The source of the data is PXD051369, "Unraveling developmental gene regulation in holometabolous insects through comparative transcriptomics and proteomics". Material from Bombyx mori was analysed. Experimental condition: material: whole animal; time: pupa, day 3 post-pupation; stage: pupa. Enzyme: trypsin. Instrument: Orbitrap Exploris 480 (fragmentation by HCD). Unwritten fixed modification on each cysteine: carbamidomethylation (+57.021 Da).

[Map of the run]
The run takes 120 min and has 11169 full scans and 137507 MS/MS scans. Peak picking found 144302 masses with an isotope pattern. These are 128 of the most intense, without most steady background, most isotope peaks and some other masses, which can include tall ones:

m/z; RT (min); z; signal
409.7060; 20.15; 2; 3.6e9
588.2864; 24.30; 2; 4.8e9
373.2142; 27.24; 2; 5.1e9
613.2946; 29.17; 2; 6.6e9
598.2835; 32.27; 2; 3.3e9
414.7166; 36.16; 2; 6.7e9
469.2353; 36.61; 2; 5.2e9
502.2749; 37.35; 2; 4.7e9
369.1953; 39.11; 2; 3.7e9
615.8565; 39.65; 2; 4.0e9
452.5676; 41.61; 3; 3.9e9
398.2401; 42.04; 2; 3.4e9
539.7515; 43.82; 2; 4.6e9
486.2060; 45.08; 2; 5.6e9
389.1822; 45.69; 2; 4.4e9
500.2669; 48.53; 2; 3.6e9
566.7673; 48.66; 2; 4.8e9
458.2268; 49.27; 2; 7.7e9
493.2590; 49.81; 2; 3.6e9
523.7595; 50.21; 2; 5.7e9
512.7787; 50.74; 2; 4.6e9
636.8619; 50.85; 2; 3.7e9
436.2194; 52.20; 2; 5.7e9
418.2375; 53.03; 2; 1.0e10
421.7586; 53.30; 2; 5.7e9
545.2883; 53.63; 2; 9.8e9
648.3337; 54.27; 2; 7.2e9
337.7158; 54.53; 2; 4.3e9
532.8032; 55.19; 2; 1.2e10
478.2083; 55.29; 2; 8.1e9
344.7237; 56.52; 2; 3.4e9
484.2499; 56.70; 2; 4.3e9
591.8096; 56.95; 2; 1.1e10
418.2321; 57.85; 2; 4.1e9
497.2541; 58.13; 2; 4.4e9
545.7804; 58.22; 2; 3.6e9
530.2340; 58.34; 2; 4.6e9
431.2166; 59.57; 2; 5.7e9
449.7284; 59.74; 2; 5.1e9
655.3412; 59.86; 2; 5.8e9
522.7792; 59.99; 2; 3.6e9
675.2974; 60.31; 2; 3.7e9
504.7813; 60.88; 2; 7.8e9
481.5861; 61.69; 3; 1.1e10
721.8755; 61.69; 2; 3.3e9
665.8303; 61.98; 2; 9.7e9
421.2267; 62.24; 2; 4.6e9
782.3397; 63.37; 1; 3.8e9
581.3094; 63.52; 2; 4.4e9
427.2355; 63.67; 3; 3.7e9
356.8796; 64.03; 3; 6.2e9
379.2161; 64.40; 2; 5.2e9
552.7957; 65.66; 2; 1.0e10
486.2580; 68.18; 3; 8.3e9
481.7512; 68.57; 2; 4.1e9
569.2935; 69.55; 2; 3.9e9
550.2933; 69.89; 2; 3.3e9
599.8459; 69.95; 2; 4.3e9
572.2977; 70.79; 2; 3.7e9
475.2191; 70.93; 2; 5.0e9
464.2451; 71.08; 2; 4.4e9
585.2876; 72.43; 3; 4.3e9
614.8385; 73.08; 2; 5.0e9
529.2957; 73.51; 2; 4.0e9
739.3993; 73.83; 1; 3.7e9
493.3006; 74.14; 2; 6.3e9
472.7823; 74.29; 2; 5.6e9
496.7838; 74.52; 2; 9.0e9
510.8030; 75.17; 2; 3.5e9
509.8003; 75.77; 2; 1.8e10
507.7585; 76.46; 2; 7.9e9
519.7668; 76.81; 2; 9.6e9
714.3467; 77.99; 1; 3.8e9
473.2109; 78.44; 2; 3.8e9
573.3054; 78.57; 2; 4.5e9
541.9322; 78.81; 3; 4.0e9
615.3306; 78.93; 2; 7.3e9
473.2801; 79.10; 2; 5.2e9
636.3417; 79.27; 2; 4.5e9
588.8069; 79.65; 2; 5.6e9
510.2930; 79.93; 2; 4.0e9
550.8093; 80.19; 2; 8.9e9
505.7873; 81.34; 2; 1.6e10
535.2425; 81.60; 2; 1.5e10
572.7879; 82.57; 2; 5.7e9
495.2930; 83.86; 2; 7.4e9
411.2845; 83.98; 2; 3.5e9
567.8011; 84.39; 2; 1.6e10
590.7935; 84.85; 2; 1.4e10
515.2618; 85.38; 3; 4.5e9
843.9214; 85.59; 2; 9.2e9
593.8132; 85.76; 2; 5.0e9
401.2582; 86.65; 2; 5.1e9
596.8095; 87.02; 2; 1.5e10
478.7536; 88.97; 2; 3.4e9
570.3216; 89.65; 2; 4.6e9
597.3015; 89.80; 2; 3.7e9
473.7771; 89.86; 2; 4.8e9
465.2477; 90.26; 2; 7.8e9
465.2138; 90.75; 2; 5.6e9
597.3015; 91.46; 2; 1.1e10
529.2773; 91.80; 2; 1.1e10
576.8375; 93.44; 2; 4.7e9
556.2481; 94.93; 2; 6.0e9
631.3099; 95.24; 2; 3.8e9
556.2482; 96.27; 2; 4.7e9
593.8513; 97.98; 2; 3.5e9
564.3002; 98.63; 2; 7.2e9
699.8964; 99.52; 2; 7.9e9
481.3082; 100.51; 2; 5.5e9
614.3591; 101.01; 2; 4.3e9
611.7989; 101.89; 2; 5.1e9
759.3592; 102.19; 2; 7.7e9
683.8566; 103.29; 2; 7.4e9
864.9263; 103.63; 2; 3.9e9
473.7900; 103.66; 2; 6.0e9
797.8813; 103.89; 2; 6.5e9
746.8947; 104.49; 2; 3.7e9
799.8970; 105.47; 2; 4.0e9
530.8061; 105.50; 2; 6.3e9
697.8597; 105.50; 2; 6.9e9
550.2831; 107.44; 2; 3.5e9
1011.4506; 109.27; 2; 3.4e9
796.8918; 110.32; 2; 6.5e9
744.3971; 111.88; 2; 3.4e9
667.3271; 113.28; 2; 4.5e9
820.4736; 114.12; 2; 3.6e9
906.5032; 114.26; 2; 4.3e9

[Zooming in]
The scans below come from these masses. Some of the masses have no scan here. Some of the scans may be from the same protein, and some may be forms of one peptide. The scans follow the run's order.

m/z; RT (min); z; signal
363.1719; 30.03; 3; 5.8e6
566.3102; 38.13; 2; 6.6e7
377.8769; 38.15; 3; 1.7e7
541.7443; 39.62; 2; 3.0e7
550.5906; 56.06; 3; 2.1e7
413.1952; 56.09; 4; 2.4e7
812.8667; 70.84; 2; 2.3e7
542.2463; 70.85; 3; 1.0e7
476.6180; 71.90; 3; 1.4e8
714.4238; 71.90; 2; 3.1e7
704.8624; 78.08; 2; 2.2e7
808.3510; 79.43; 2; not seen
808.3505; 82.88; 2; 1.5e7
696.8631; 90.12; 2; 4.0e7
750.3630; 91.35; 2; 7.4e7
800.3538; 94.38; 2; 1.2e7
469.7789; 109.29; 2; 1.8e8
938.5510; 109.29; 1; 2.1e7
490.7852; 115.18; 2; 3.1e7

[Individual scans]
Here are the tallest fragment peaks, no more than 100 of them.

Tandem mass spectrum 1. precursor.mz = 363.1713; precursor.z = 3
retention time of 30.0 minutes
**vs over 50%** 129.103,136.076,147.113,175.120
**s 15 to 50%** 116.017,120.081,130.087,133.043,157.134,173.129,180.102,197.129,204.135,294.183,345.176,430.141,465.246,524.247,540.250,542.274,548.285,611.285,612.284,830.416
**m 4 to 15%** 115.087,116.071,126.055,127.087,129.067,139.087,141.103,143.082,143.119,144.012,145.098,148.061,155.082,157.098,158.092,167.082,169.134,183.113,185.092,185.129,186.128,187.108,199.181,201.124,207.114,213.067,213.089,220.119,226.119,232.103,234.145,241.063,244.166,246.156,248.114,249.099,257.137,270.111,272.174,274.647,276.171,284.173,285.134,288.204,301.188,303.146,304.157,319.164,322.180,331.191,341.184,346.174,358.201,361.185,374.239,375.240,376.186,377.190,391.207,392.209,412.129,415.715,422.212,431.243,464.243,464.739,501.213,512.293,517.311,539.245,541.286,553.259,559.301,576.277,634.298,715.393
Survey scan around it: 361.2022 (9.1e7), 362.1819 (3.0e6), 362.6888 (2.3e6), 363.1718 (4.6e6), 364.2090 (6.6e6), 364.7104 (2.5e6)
Matches: {"CPDGVQHFK": "99%"}
From: DRK (DRK, F2XHI6)
Fragment matches:
| m/z | ion |
|---|---|
| 120.081 | immonium F |
| 129.103 | y1-H2O |
| 130.087 | y1-NH3 |
| 133.043 | a1 |
| 147.113 | y1 |
| 270.111 | internal PDG |
| 276.171 | y2-H2O |
| 294.183 | y2 |
| 358.201 | y6^2 |
| 412.129 | b4-H2O |
| 415.715 | y7^2 |
| 430.141 | b4 |
| 431.243 | y3 |
| 464.243 | y8^2 |
| 542.274 | y4-NH3 |
| 559.301 | y4 |
| 634.298 | internal PDGVQH |
| 715.393 | y6 |
| 830.416 | y7 |

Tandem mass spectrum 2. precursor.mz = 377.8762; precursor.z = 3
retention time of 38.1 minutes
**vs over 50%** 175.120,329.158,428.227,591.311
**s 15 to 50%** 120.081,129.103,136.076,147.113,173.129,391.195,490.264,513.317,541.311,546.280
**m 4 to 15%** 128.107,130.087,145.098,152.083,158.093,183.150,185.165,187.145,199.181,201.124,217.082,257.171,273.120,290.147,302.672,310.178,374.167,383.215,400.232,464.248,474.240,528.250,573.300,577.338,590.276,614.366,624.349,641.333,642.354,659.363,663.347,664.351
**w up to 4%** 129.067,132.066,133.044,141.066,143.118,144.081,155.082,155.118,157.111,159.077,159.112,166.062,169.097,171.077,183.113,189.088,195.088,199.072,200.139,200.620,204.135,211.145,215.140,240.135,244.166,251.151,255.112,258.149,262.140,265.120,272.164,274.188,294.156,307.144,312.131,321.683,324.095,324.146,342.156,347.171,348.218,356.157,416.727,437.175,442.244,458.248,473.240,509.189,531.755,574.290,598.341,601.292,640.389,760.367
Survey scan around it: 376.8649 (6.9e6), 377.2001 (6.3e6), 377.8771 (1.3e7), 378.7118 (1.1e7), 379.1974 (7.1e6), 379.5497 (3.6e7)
Matches: {"RGDVITVTDR": "99%"}
From: DRK (DRK, F2XHI6)
Fragment matches:
| m/z | ion |
|---|---|
| 157.111 | y1-H2O |
| 158.093 | y1-NH3 |
| 173.129 | internal TV-CO |
| 175.120 | y1 |
| 183.113 | internal TV-H2O |
| 187.145 | internal IT-CO |
| 189.088 | internal TD-CO |
| 199.072 | internal TD-H2O |
| 201.124 | internal TV |
| 215.140 | internal IT |
| 217.082 | internal TD |
| 273.120 | y2-NH3 |
| 290.147 | y2 |
| 312.131 | b3-NH3 |
| 321.683 | b6^2 |
| 329.158 | b3 |
| 374.167 | y3-NH3 |
| 391.195 | y3 |
| 400.232 | a4 |
| 428.227 | b4 |
| 473.240 | y4-NH3 |
| 490.264 | y4 |
| 513.317 | a5 |
| 541.311 | b5 |
| 573.300 | y5-H2O |
| 574.290 | y5-NH3 |
| 591.311 | y5 |
| 614.366 | a6 |
| 624.349 | b6-H2O |
| 642.354 | b6 |

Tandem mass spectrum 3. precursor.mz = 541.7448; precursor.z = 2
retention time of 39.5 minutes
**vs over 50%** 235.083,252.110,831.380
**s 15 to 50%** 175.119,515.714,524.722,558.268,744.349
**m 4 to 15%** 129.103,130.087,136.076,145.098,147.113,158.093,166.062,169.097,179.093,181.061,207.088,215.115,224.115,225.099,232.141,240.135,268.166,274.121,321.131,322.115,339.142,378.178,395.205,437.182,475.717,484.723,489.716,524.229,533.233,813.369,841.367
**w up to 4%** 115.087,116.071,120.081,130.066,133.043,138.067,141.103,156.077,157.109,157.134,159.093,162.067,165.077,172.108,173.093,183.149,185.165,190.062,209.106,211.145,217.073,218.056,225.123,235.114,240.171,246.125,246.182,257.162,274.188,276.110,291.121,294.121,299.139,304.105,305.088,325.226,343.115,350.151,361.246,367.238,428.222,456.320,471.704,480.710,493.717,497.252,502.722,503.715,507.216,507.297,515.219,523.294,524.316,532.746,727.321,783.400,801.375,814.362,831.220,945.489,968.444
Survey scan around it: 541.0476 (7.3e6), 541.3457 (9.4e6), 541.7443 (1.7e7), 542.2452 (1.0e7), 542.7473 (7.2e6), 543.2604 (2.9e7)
Matches: {"NHSWYYGR": "99%"}
From: DRK (DRK, F2XHI6)
Fragment matches:
| m/z | ion |
|---|---|
| 136.076 | immonium Y |
| 157.109 | y1-H2O |
| 158.093 | y1-NH3 |
| 159.093 | immonium W |
| 175.119 | y1 |
| 207.088 | internal HS-H2O |
| 215.115 | y2-NH3 |
| 224.115 | a2 |
| 225.099 | internal HS |
| 232.141 | y2 |
| 235.083 | b2-NH3 |
| 246.125 | internal SW-CO |
| 252.110 | b2 |
| 274.121 | internal SW |
| 321.131 | b3-H2O |
| 322.115 | b3-NH3 |
| 339.142 | b3 |
| 350.151 | internal WY |
| 378.178 | y3-NH3 |
| 395.205 | y3 |
| 437.182 | internal SWY |
| 475.717 | y7-H2O^2 |
| 484.723 | y7^2 |
| 507.216 | b4-H2O |
| 533.233 | p-NH3^2 |
| 558.268 | y4 |
| 727.321 | y5-NH3 |
| 744.349 | y5 |
| 813.369 | y6-H2O |
| 814.362 | y6-NH3 |
| 831.380 | y6 |
| 968.444 | y7 |

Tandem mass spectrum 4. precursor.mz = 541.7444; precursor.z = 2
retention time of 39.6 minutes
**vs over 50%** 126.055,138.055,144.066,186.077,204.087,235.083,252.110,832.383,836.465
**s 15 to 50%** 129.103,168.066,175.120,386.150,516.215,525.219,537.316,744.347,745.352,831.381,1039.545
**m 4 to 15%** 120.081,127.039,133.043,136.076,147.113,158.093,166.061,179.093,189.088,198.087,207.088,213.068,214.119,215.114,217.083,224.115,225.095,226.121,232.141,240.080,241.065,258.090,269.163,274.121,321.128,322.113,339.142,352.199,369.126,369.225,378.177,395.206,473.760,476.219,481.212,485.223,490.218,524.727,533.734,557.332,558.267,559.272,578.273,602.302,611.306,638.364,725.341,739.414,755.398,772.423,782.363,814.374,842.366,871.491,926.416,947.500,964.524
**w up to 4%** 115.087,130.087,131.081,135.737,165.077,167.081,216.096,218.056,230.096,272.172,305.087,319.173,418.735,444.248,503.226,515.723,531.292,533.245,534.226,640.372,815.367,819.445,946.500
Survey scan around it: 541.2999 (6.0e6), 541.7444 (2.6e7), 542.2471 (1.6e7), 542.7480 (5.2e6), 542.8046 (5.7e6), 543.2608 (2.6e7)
The same precursor as scan 3 and at about the same time. Shared peaks include that scan's b2, b3, y1, y2, y3, y4, y5 and y6.
Matches: {"NHSWYYGR": "99%"}
From: DRK (DRK, F2XHI6)
Fragment matches:
| m/z | ion |
|---|---|
| 136.076 | immonium Y |
| 158.093 | y1-NH3 |
| 175.120 | y1 |
| 215.114 | y2-NH3 |
| 224.115 | a2 |
| 232.141 | y2 |
| 235.083 | b2-NH3 |
| 252.110 | b2 |
| 321.128 | b3-H2O |
| 322.113 | b3-NH3 |
| 339.142 | b3 |
| 378.177 | y3-NH3 |
| 395.206 | y3 |
| 525.219 | b4 |
| 558.267 | y4 |
| 744.347 | y5 |
| 831.381 | y6 |

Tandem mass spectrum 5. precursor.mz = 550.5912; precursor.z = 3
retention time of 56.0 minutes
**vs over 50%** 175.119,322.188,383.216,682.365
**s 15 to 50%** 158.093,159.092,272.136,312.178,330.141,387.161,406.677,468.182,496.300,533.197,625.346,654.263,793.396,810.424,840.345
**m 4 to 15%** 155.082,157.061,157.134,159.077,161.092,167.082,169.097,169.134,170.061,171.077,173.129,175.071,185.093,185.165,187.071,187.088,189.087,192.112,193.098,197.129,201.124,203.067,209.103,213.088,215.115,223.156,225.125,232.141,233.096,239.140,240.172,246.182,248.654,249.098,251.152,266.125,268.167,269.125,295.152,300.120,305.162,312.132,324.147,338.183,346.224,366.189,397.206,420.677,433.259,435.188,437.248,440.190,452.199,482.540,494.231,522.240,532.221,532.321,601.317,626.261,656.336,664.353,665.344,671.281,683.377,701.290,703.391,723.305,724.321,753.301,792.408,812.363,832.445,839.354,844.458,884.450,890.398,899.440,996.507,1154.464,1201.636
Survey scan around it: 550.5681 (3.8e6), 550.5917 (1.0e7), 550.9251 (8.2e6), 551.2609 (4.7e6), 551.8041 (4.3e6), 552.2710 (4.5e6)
Matches: {"SDQHWWQGEIAHR": "99%"}
From: DRK (DRK, F2XHI6)
Fragment matches:
| m/z | ion |
|---|---|
| 158.093 | y1-NH3 |
| 159.077 | internal GE-CO |
| 159.092 | immonium W |
| 175.071 | a2 |
| 175.119 | y1 |
| 187.071 | internal GE |
| 192.112 | y3^2 |
| 203.067 | b2 |
| 209.103 | internal AH |
| 248.654 | y4^2 |
| 266.125 | internal QH |
| 295.152 | y2-NH3 |
| 312.178 | y2 |
| 322.188 | internal IAH |
| 324.147 | internal HW |
| 366.189 | y3-NH3 |
| 383.216 | y3 |
| 397.206 | y7-NH3^2 |
| 420.677 | b6^2 |
| 440.190 | a4 |
| 468.182 | b4 |
| 496.300 | y4 |
| 625.346 | y5 |
| 654.263 | b5 |
| 664.353 | y6-H2O |
| 665.344 | y6-NH3 |
| 682.365 | y6 |
| 792.408 | y7-H2O |
| 793.396 | y7-NH3 |
| 810.424 | y7 |
| 840.345 | b6 |
| 996.507 | y8 |
| 1154.464 | b9 |

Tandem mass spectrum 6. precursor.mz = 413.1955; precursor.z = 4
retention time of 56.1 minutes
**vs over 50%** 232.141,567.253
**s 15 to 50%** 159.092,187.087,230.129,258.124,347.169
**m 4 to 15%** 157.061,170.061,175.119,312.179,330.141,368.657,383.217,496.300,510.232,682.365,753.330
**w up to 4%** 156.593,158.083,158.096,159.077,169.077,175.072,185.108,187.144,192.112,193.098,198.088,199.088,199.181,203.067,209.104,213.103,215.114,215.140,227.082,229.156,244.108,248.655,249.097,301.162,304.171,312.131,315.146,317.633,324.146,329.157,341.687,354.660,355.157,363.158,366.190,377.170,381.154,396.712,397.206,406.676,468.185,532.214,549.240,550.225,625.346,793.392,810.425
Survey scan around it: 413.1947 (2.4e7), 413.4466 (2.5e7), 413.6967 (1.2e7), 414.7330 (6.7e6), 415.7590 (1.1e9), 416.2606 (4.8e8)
Same neutral mass as scan 5, at another charge and at about the same time. Recurring here: scan 5's y2, y3, y3^2, y4, y4^2, y5, y6 and y7.
Matches: {"SDQHWWQGEIAHR": "99%"}
From: DRK (DRK, F2XHI6)
Fragment matches:
| m/z | ion |
|---|---|
| 156.593 | y2^2 |
| 159.092 | immonium W |
| 175.072 | a2 |
| 175.119 | y1 |
| 192.112 | y3^2 |
| 203.067 | b2 |
| 248.655 | y4^2 |
| 304.171 | y5-H2O^2 |
| 312.179 | y2 |
| 341.687 | y6^2 |
| 366.190 | y3-NH3 |
| 383.217 | y3 |
| 396.712 | y7-H2O^2 |
| 397.206 | y7-NH3^2 |
| 468.185 | b4 |
| 496.300 | y4 |
| 625.346 | y5 |
| 682.365 | y6 |
| 793.392 | y7-NH3 |
| 810.425 | y7 |

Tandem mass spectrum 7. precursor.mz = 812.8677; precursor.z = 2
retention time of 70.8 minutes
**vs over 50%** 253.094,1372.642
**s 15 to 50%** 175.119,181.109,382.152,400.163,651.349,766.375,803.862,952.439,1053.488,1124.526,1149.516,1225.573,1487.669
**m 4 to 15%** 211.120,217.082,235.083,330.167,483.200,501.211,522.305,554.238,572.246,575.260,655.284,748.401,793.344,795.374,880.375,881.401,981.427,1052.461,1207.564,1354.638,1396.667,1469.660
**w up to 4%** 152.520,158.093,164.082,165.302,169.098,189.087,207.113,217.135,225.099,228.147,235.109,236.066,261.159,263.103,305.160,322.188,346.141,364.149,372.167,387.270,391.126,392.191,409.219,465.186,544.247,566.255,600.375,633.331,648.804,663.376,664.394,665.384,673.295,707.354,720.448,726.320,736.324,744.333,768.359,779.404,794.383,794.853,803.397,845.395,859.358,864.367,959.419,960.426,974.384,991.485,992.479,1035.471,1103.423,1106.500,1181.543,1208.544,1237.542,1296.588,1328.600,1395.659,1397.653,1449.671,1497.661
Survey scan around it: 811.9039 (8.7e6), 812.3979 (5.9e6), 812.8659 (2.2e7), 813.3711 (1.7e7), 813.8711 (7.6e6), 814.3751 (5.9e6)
Matches: {"HDFTATADDELSFR": "99%"}
From: DRK (DRK, F2XHI6)
Fragment matches:
| m/z | ion |
|---|---|
| 158.093 | y1-NH3 |
| 175.119 | y1 |
| 207.113 | internal SF-CO |
| 225.099 | a2 |
| 235.083 | b2-H2O |
| 235.109 | internal SF |
| 253.094 | b2 |
| 263.103 | internal DF |
| 305.160 | y2-NH3 |
| 322.188 | y2 |
| 346.141 | internal DFT-H2O |
| 364.149 | internal DFT |
| 372.167 | a3 |
| 382.152 | b3-H2O |
| 392.191 | y3-NH3 |
| 400.163 | b3 |
| 409.219 | y3 |
| 483.200 | b4-H2O |
| 501.211 | b4 |
| 522.305 | y4 |
| 554.238 | b5-H2O |
| 572.246 | b5 |
| 633.331 | y5-H2O |
| 651.349 | y5 |
| 655.284 | b6-H2O |
| 673.295 | b6 |
| 726.320 | b7-H2O |
| 744.333 | b7 |
| 766.375 | y6 |
| 803.862 | p-H2O^2 |
| 859.358 | b8 |
| 881.401 | y7 |
| 952.439 | y8 |
| 974.384 | b9 |
| 1035.471 | y9-H2O |
| 1053.488 | y9 |
| 1103.423 | b10 |
| 1124.526 | y10 |
| 1207.564 | y11-H2O |
| 1208.544 | y11-NH3 |
| 1225.573 | y11 |
| 1354.638 | y12-H2O |
| 1372.642 | y12 |
| 1469.660 | y13-H2O |
| 1487.669 | y13 |
Further peaks fit a co-eluting peptide: SEIFPATSGGAAAMCR [z=2] - b2 217.082, b3 330.167, y7 736.324, y8 793.344, y9 880.375, y10 981.427, y11 1052.461, y12 1149.516, y13 1296.588

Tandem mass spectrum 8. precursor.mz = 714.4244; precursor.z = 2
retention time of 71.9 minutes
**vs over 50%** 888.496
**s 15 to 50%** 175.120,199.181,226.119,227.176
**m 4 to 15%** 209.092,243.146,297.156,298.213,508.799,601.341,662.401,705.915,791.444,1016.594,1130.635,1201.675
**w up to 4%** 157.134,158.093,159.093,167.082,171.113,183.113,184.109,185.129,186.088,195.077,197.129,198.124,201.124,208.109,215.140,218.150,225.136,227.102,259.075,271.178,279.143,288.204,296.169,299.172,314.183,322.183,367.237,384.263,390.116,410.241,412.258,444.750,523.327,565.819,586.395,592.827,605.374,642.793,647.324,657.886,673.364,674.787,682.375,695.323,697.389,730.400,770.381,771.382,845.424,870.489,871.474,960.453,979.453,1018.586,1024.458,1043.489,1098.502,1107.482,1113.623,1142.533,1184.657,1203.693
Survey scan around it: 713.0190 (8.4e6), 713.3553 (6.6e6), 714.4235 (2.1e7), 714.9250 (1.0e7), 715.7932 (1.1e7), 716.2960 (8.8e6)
Matches: {"LLANKPEGGFLIR": "99%"}
From: DRK (DRK, F2XHI6)
Fragment matches:
| m/z | ion |
|---|---|
| 157.134 | internal LA-CO |
| 158.093 | y1-NH3 |
| 175.120 | y1 |
| 185.129 | internal LA |
| 186.088 | internal AN |
| 199.181 | a2 |
| 209.092 | internal PE-H2O |
| 227.102 | internal PE |
| 227.176 | b2 |
| 243.146 | internal NK |
| 271.178 | y2-NH3 |
| 288.204 | y2 |
| 298.213 | b3 |
| 299.172 | internal LAN |
| 314.183 | internal ANK |
| 384.263 | y3-NH3 |
| 412.258 | b4 |
| 444.750 | y8^2 |
| 508.799 | y9^2 |
| 523.327 | b5-NH3 |
| 565.819 | y10^2 |
| 592.827 | y11-NH3^2 |
| 601.341 | y11^2 |
| 605.374 | y5 |
| 657.886 | y12^2 |
| 662.401 | y6 |
| 705.915 | p-NH3^2 |
| 791.444 | y7 |
| 870.489 | y8-H2O |
| 871.474 | y8-NH3 |
| 888.496 | y8 |
| 1016.594 | y9 |
| 1130.635 | y10 |
| 1184.657 | y11-NH3 |
| 1201.675 | y11 |

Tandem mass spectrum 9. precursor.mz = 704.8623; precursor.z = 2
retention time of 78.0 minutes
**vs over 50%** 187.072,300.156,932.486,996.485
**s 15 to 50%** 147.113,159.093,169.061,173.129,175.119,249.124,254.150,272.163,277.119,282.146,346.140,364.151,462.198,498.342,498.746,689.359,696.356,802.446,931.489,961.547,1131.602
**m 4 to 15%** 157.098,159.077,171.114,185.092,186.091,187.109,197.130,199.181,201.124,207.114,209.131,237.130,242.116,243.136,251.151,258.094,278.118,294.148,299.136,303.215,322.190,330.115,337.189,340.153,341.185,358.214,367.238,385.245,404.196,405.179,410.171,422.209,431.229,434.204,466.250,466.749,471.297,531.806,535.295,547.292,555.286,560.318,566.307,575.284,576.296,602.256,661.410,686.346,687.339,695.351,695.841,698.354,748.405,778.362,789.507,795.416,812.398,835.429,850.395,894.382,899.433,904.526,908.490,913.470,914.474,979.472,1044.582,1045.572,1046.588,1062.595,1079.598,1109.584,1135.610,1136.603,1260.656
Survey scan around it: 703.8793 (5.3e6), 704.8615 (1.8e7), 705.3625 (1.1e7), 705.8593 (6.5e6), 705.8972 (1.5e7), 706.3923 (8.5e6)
Matches: {"EGLIPSNYIQM[+15.9949]K": "99%"}
From: DRK (DRK, F2XHI6)
Fragment matches:
| m/z | ion |
|---|---|
| 147.113 | y1 |
| 159.077 | a2 |
| 169.061 | b2-H2O |
| 187.072 | b2 |
| 272.163 | a3 |
| 282.146 | b3-H2O |
| 294.148 | y2 |
| 299.136 | internal PSN |
| 300.156 | b3 |
| 404.196 | y3-H2O |
| 405.179 | y3-NH3 |
| 422.209 | y3 |
| 462.198 | internal PSNY |
| 466.749 | y8-CH4SO^2 |
| 471.297 | y4-CH4SO |
| 498.746 | y8^2 |
| 535.295 | y4 |
| 555.286 | y9^2 |
| 575.284 | internal PSNYI |
| 696.356 | p-NH3^2 |
| 698.354 | y5 |
| 748.405 | y6-CH4SO |
| 812.398 | y6 |
| 835.429 | y7-CH4SO |
| 899.433 | y7 |
| 932.486 | y8-CH4SO |
| 996.485 | y8 |
| 1045.572 | y9-CH4SO |

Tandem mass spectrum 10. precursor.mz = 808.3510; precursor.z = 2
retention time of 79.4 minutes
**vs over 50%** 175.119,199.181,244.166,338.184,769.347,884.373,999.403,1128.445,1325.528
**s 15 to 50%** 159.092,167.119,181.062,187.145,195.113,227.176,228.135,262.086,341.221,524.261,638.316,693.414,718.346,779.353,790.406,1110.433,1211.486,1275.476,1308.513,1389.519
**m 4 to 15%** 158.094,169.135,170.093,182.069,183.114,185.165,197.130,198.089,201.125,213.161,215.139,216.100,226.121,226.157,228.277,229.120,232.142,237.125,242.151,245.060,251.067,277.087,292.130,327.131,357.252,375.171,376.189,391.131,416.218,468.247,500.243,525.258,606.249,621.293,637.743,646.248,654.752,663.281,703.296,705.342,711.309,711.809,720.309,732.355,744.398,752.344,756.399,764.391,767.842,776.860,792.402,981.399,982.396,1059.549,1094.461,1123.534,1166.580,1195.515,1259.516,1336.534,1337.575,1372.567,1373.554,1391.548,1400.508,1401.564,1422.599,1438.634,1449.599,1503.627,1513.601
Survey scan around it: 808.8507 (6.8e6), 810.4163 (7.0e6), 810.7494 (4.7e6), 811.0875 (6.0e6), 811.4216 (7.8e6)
Matches: {"ILNM[+15.9949]EDDMNWYR": "99%"}
From: DRK (DRK, F2XHI6)
Fragment matches:
| m/z | ion |
|---|---|
| 158.094 | y1-NH3 |
| 159.092 | immonium W |
| 175.119 | y1 |
| 199.181 | a2 |
| 227.176 | b2 |
| 228.135 | internal LN |
| 262.086 | internal NM[+15.9949] |
| 277.087 | internal M[+15.9949]E |
| 338.184 | y2 |
| 341.221 | b3 |
| 375.171 | internal LNM[+15.9949] |
| 391.131 | internal NM[+15.9949]E |
| 524.261 | y3 |
| 769.347 | y5 |
| 884.373 | y6 |
| 981.399 | y7-H2O |
| 999.403 | y7 |
| 1110.433 | y8-H2O |
| 1128.445 | y8 |
| 1211.486 | y9-CH4SO |
| 1275.476 | y9 |
| 1325.528 | y10-CH4SO |
| 1389.519 | y10 |

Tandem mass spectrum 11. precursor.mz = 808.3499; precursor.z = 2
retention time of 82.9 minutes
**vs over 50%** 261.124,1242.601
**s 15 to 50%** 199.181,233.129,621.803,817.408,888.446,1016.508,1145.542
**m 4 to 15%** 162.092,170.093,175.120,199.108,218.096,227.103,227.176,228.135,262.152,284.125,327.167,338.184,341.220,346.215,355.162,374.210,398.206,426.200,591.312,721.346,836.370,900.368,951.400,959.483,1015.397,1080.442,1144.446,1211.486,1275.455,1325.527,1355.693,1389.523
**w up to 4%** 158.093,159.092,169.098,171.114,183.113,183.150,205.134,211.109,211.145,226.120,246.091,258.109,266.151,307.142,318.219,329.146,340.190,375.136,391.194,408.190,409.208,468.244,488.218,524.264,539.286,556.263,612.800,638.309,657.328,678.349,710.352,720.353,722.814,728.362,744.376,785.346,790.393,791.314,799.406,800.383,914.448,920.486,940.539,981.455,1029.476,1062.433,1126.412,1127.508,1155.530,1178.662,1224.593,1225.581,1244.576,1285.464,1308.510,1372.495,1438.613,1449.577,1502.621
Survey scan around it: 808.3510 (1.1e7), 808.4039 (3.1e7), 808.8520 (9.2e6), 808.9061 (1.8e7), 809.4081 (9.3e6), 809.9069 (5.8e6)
The same precursor as scan 10, but 3 min later. A modification may sit on another residue here, which would move the fragments between the two sites. The peaks in common include scan 10's b2, b3, y1, y2, y3 and y10.
Matches: {"ILNMEDDM[+15.9949]NWYR": "99%"}
From: DRK (DRK, F2XHI6)
Fragment matches:
| m/z | ion |
|---|---|
| 158.093 | y1-NH3 |
| 159.092 | immonium W |
| 175.120 | y1 |
| 199.181 | a2 |
| 227.176 | b2 |
| 338.184 | y2 |
| 341.220 | b3 |
| 524.264 | y3 |
| 638.309 | y4 |
| 721.346 | y5-CH4SO |
| 785.346 | y5 |
| 836.370 | y6-CH4SO |
| 900.368 | y6 |
| 951.400 | y7-CH4SO |
| 1015.397 | y7 |
| 1080.442 | y8-CH4SO |
| 1144.446 | y8 |
| 1211.486 | y9-CH4SO |
| 1325.527 | y10-CH4SO |
| 1372.495 | y10-NH3 |
| 1389.523 | y10 |
| 1438.613 | y11-CH4SO |
| 1502.621 | y11 |

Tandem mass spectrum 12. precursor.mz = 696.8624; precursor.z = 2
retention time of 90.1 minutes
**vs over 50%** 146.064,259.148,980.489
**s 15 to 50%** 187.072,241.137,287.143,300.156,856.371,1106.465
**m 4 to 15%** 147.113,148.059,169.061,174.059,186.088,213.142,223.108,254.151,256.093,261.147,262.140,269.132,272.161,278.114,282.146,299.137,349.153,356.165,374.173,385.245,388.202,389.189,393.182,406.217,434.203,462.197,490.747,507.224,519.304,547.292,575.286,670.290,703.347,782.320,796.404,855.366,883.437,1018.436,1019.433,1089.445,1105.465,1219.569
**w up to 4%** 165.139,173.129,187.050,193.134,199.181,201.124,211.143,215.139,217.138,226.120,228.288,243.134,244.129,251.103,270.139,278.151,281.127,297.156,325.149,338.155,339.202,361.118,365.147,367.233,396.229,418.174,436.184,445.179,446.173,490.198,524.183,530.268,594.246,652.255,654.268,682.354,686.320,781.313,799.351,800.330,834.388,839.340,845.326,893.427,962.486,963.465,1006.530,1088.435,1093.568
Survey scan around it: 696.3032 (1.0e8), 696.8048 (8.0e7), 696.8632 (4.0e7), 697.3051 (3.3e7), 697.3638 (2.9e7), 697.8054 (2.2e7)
Relative to scan 9, the neutral mass is about 16.00 Da lighter. The peaks in common include that scan's b2, b3 and y1. Moved by the same mass: scan 9's y2 to 278.151, y3 to 406.217, y4 to 519.304, y5 to 682.354, y6 to 796.404.
Matches: {"EGLIPSNYIQMK": "99%"}
From: DRK (DRK, F2XHI6)
Fragment matches:
| m/z | ion |
|---|---|
| 147.113 | y1 |
| 169.061 | b2-H2O |
| 187.072 | b2 |
| 272.161 | a3 |
| 278.151 | y2 |
| 281.127 | internal PSN-H2O |
| 282.146 | b3-H2O |
| 299.137 | internal PSN |
| 300.156 | b3 |
| 365.147 | internal SNY |
| 388.202 | y3-H2O |
| 389.189 | y3-NH3 |
| 406.217 | y3 |
| 462.197 | internal PSNY |
| 490.747 | y8^2 |
| 519.304 | y4 |
| 547.292 | y9^2 |
| 575.286 | internal PSNYI |
| 682.354 | y5 |
| 703.347 | internal PSNYIQ |
| 796.404 | y6 |
| 883.437 | y7 |
| 962.486 | y8-H2O |
| 963.465 | y8-NH3 |
| 980.489 | y8 |
| 1093.568 | y9 |

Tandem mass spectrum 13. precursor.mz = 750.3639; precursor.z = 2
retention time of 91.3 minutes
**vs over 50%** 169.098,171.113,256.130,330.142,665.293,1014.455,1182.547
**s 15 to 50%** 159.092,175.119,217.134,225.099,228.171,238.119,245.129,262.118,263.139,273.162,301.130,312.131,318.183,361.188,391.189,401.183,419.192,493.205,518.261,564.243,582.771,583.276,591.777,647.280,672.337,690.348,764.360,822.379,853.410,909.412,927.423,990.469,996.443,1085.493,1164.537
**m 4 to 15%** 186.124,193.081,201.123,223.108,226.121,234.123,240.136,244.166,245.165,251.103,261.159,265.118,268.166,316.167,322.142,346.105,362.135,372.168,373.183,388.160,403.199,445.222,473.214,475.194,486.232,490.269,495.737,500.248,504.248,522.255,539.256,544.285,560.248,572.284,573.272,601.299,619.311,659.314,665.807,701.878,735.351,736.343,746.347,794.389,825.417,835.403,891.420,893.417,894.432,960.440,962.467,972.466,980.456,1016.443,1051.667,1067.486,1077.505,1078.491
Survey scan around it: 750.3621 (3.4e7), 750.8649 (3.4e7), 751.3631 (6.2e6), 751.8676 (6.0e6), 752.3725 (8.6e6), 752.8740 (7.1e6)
Matches: {"GLFPASYVTAYHSS": "99%"}
From: DRK (DRK, F2XHI6)
Fragment matches:
| m/z | ion |
|---|---|
| 171.113 | b2 |
| 193.081 | y2 |
| 238.119 | internal PAS-H2O |
| 256.130 | internal PAS |
| 312.131 | y3-H2O |
| 316.167 | internal FPA |
| 318.183 | b3 |
| 322.142 | internal ASY |
| 330.142 | y3 |
| 372.168 | internal AYH |
| 388.160 | internal YHS |
| 403.199 | internal FPAS |
| 419.192 | internal PASY |
| 473.214 | internal TAYH |
| 475.194 | y4-H2O |
| 493.205 | y4 |
| 518.261 | internal PASYV |
| 564.243 | y5 |
| 582.771 | y11-H2O^2 |
| 583.276 | y11-H2O^2 iso1 |
| 591.777 | y11^2 |
| 619.311 | internal PASYVT |
| 647.280 | y6-H2O |
| 665.293 | y6 |
| 746.347 | y7-H2O |
| 764.360 | y7 |
| 909.412 | y8-H2O |
| 927.423 | y8 |
| 996.443 | y9-H2O |
| 1014.455 | y9 |
| 1067.486 | y10-H2O |
| 1085.493 | y10 |
| 1164.537 | y11-H2O |
| 1182.547 | y11 |

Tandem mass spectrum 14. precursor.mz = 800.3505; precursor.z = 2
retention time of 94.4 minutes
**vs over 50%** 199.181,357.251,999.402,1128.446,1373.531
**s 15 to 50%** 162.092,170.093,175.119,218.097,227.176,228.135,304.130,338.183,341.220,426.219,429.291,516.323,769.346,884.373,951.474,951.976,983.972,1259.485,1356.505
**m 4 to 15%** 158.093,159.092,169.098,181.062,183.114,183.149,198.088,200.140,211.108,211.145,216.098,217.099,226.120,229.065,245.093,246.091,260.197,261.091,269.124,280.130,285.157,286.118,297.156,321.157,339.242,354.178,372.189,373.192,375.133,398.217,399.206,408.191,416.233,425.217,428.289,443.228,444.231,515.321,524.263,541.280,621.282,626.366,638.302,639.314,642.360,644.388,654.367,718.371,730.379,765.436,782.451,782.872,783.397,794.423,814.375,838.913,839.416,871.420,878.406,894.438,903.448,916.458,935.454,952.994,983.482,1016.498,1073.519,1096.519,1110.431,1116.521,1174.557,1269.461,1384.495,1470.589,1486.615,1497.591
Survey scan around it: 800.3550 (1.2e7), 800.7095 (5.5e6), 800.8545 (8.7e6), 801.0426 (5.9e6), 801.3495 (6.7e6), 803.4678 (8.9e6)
Against scan 11, the neutral mass is about 16.00 Da lighter. Recurring here: that scan's b2, b3, y1, y2, y3 and y4. Shifted by that mass: that scan's y5 to 769.346, y6 to 884.373, y7 to 999.402, y8 to 1128.446, y10 to 1373.531.
Matches: {"ILNMEDDMNWYR": "99%"}
From: DRK (DRK, F2XHI6)
Fragment matches:
| m/z | ion |
|---|---|
| 158.093 | y1-NH3 |
| 159.092 | immonium W |
| 175.119 | y1 |
| 199.181 | a2 |
| 200.140 | internal LN-CO |
| 218.097 | internal NM-CO |
| 227.176 | b2 |
| 228.135 | internal LN |
| 246.091 | internal NM |
| 261.091 | internal ME |
| 321.157 | y2-NH3 |
| 338.183 | y2 |
| 341.220 | b3 |
| 375.133 | internal NME |
| 524.263 | y3 |
| 621.282 | y4-NH3 |
| 638.302 | y4 |
| 769.346 | y5 |
| 884.373 | y6 |
| 999.402 | y7 |
| 1110.431 | y8-H2O |
| 1128.446 | y8 |
| 1259.485 | y9 |
| 1356.505 | y10-NH3 |
| 1373.531 | y10 |
| 1486.615 | y11 |

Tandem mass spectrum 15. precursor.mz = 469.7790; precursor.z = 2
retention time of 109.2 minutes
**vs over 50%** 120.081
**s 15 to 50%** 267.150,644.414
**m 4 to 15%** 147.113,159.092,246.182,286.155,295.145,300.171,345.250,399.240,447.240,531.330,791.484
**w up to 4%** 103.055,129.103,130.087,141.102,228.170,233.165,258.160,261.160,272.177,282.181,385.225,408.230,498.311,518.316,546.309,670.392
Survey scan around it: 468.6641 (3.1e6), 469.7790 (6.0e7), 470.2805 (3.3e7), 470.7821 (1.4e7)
Matches: {"FFLWVVK": "99%"}
From: DRK (DRK, F2XHI6)
Fragment matches:
| m/z | ion |
|---|---|
| 120.081 | immonium F |
| 129.103 | y1-H2O |
| 130.087 | y1-NH3 |
| 147.113 | y1 |
| 159.092 | immonium W |
| 228.170 | y2-H2O |
| 233.165 | internal FL-CO |
| 246.182 | y2 |
| 258.160 | internal WV-CO |
| 261.160 | internal FL |
| 267.150 | a2 |
| 272.177 | internal LW-CO |
| 286.155 | internal WV |
| 295.145 | b2 |
| 300.171 | internal LW |
| 345.250 | y3 |
| 385.225 | internal WVV |
| 399.240 | internal LWV |
| 408.230 | b3 |
| 447.240 | internal FLW |
| 498.311 | internal LWVV |
| 531.330 | y4 |
| 546.309 | internal FLWV |
| 644.414 | y5 |
| 791.484 | y6 |

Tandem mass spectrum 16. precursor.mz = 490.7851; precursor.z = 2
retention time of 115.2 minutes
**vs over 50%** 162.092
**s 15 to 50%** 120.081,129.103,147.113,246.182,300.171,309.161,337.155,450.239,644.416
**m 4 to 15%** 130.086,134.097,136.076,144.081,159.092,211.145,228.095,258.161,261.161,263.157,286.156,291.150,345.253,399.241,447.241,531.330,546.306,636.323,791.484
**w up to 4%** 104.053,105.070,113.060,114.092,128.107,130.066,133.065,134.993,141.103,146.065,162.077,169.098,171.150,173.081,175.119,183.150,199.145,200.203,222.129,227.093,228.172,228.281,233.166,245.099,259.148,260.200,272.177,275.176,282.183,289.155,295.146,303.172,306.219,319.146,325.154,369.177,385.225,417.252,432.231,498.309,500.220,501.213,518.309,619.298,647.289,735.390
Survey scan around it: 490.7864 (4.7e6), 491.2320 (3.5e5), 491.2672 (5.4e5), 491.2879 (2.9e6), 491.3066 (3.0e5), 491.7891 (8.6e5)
Against scan 15, this peptide measures about 42.01 Da heavier. The peaks in common include that scan's y1, y2, y3, y4, y5 and y6. Moved by the same mass: that scan's b2 to 337.155, b3 to 450.239.
Matches: {"[+42.0106]-FFLWVVK": "85%", "other": "15%"}
From: DRK (DRK, F2XHI6)
Fragment matches:
| m/z | ion |
|---|---|
| 120.081 | immonium F |
| 129.103 | y1-H2O |
| 130.086 | y1-NH3 |
| 147.113 | y1 |
| 159.092 | immonium W |
| 162.092 | a1 |
| 171.150 | internal VV-CO |
| 199.145 | internal VV |
| 228.172 | y2-H2O |
| 233.166 | internal FL-CO |
| 246.182 | y2 |
| 258.161 | internal WV-CO |
| 261.161 | internal FL |
| 272.177 | internal LW-CO |
| 286.156 | internal WV |
| 300.171 | internal LW |
| 309.161 | a2 |
| 319.146 | b2-H2O |
| 337.155 | b2 |
| 345.253 | y3 |
| 385.225 | internal WVV |
| 399.241 | internal LWV |
| 432.231 | b3-H2O |
| 447.241 | internal FLW |
| 450.239 | b3 |
| 498.309 | internal LWVV |
| 531.330 | y4 |
| 546.306 | internal FLWV |
| 636.323 | b4 |
| 644.416 | y5 |
| 735.390 | b5 |
| 791.484 | y6 |

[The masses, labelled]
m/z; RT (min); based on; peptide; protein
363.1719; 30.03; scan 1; CPDGVQHFK; DRK
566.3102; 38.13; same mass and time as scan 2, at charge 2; RGDVITVTDR; DRK
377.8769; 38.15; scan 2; RGDVITVTDR; DRK
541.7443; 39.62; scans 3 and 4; NHSWYYGR; DRK
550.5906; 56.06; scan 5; SDQHWWQGEIAHR; DRK
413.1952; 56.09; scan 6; SDQHWWQGEIAHR; DRK
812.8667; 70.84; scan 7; HDFTATADDELSFR; DRK
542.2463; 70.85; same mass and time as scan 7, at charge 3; HDFTATADDELSFR; DRK
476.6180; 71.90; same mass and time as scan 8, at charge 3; LLANKPEGGFLIR; DRK
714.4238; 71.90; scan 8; LLANKPEGGFLIR; DRK
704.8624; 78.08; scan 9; EGLIPSNYIQM[+15.9949]K; DRK
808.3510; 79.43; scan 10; ILNM[+15.9949]EDDMNWYR; DRK
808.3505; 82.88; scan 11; ILNMEDDM[+15.9949]NWYR; DRK
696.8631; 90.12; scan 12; EGLIPSNYIQMK; DRK
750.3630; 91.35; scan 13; GLFPASYVTAYHSS; DRK
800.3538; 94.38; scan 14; ILNMEDDMNWYR; DRK
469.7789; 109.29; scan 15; FFLWVVK; DRK
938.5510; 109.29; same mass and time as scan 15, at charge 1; FFLWVVK; DRK
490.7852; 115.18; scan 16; [+42.0106]-FFLWVVK; DRK

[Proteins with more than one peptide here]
- Scans 1, 2, 3, 4, 5, 6, 7, 8, 9, 10, 11, 12, 13, 14, 15 and 16: 10 peptides of DRK (DRK, F2XHI6). These scans cover residues 7-20, 27-38, 45-64, 73-85, 100-108, 117-123, 175-197 and 199-212 of its 212 residues.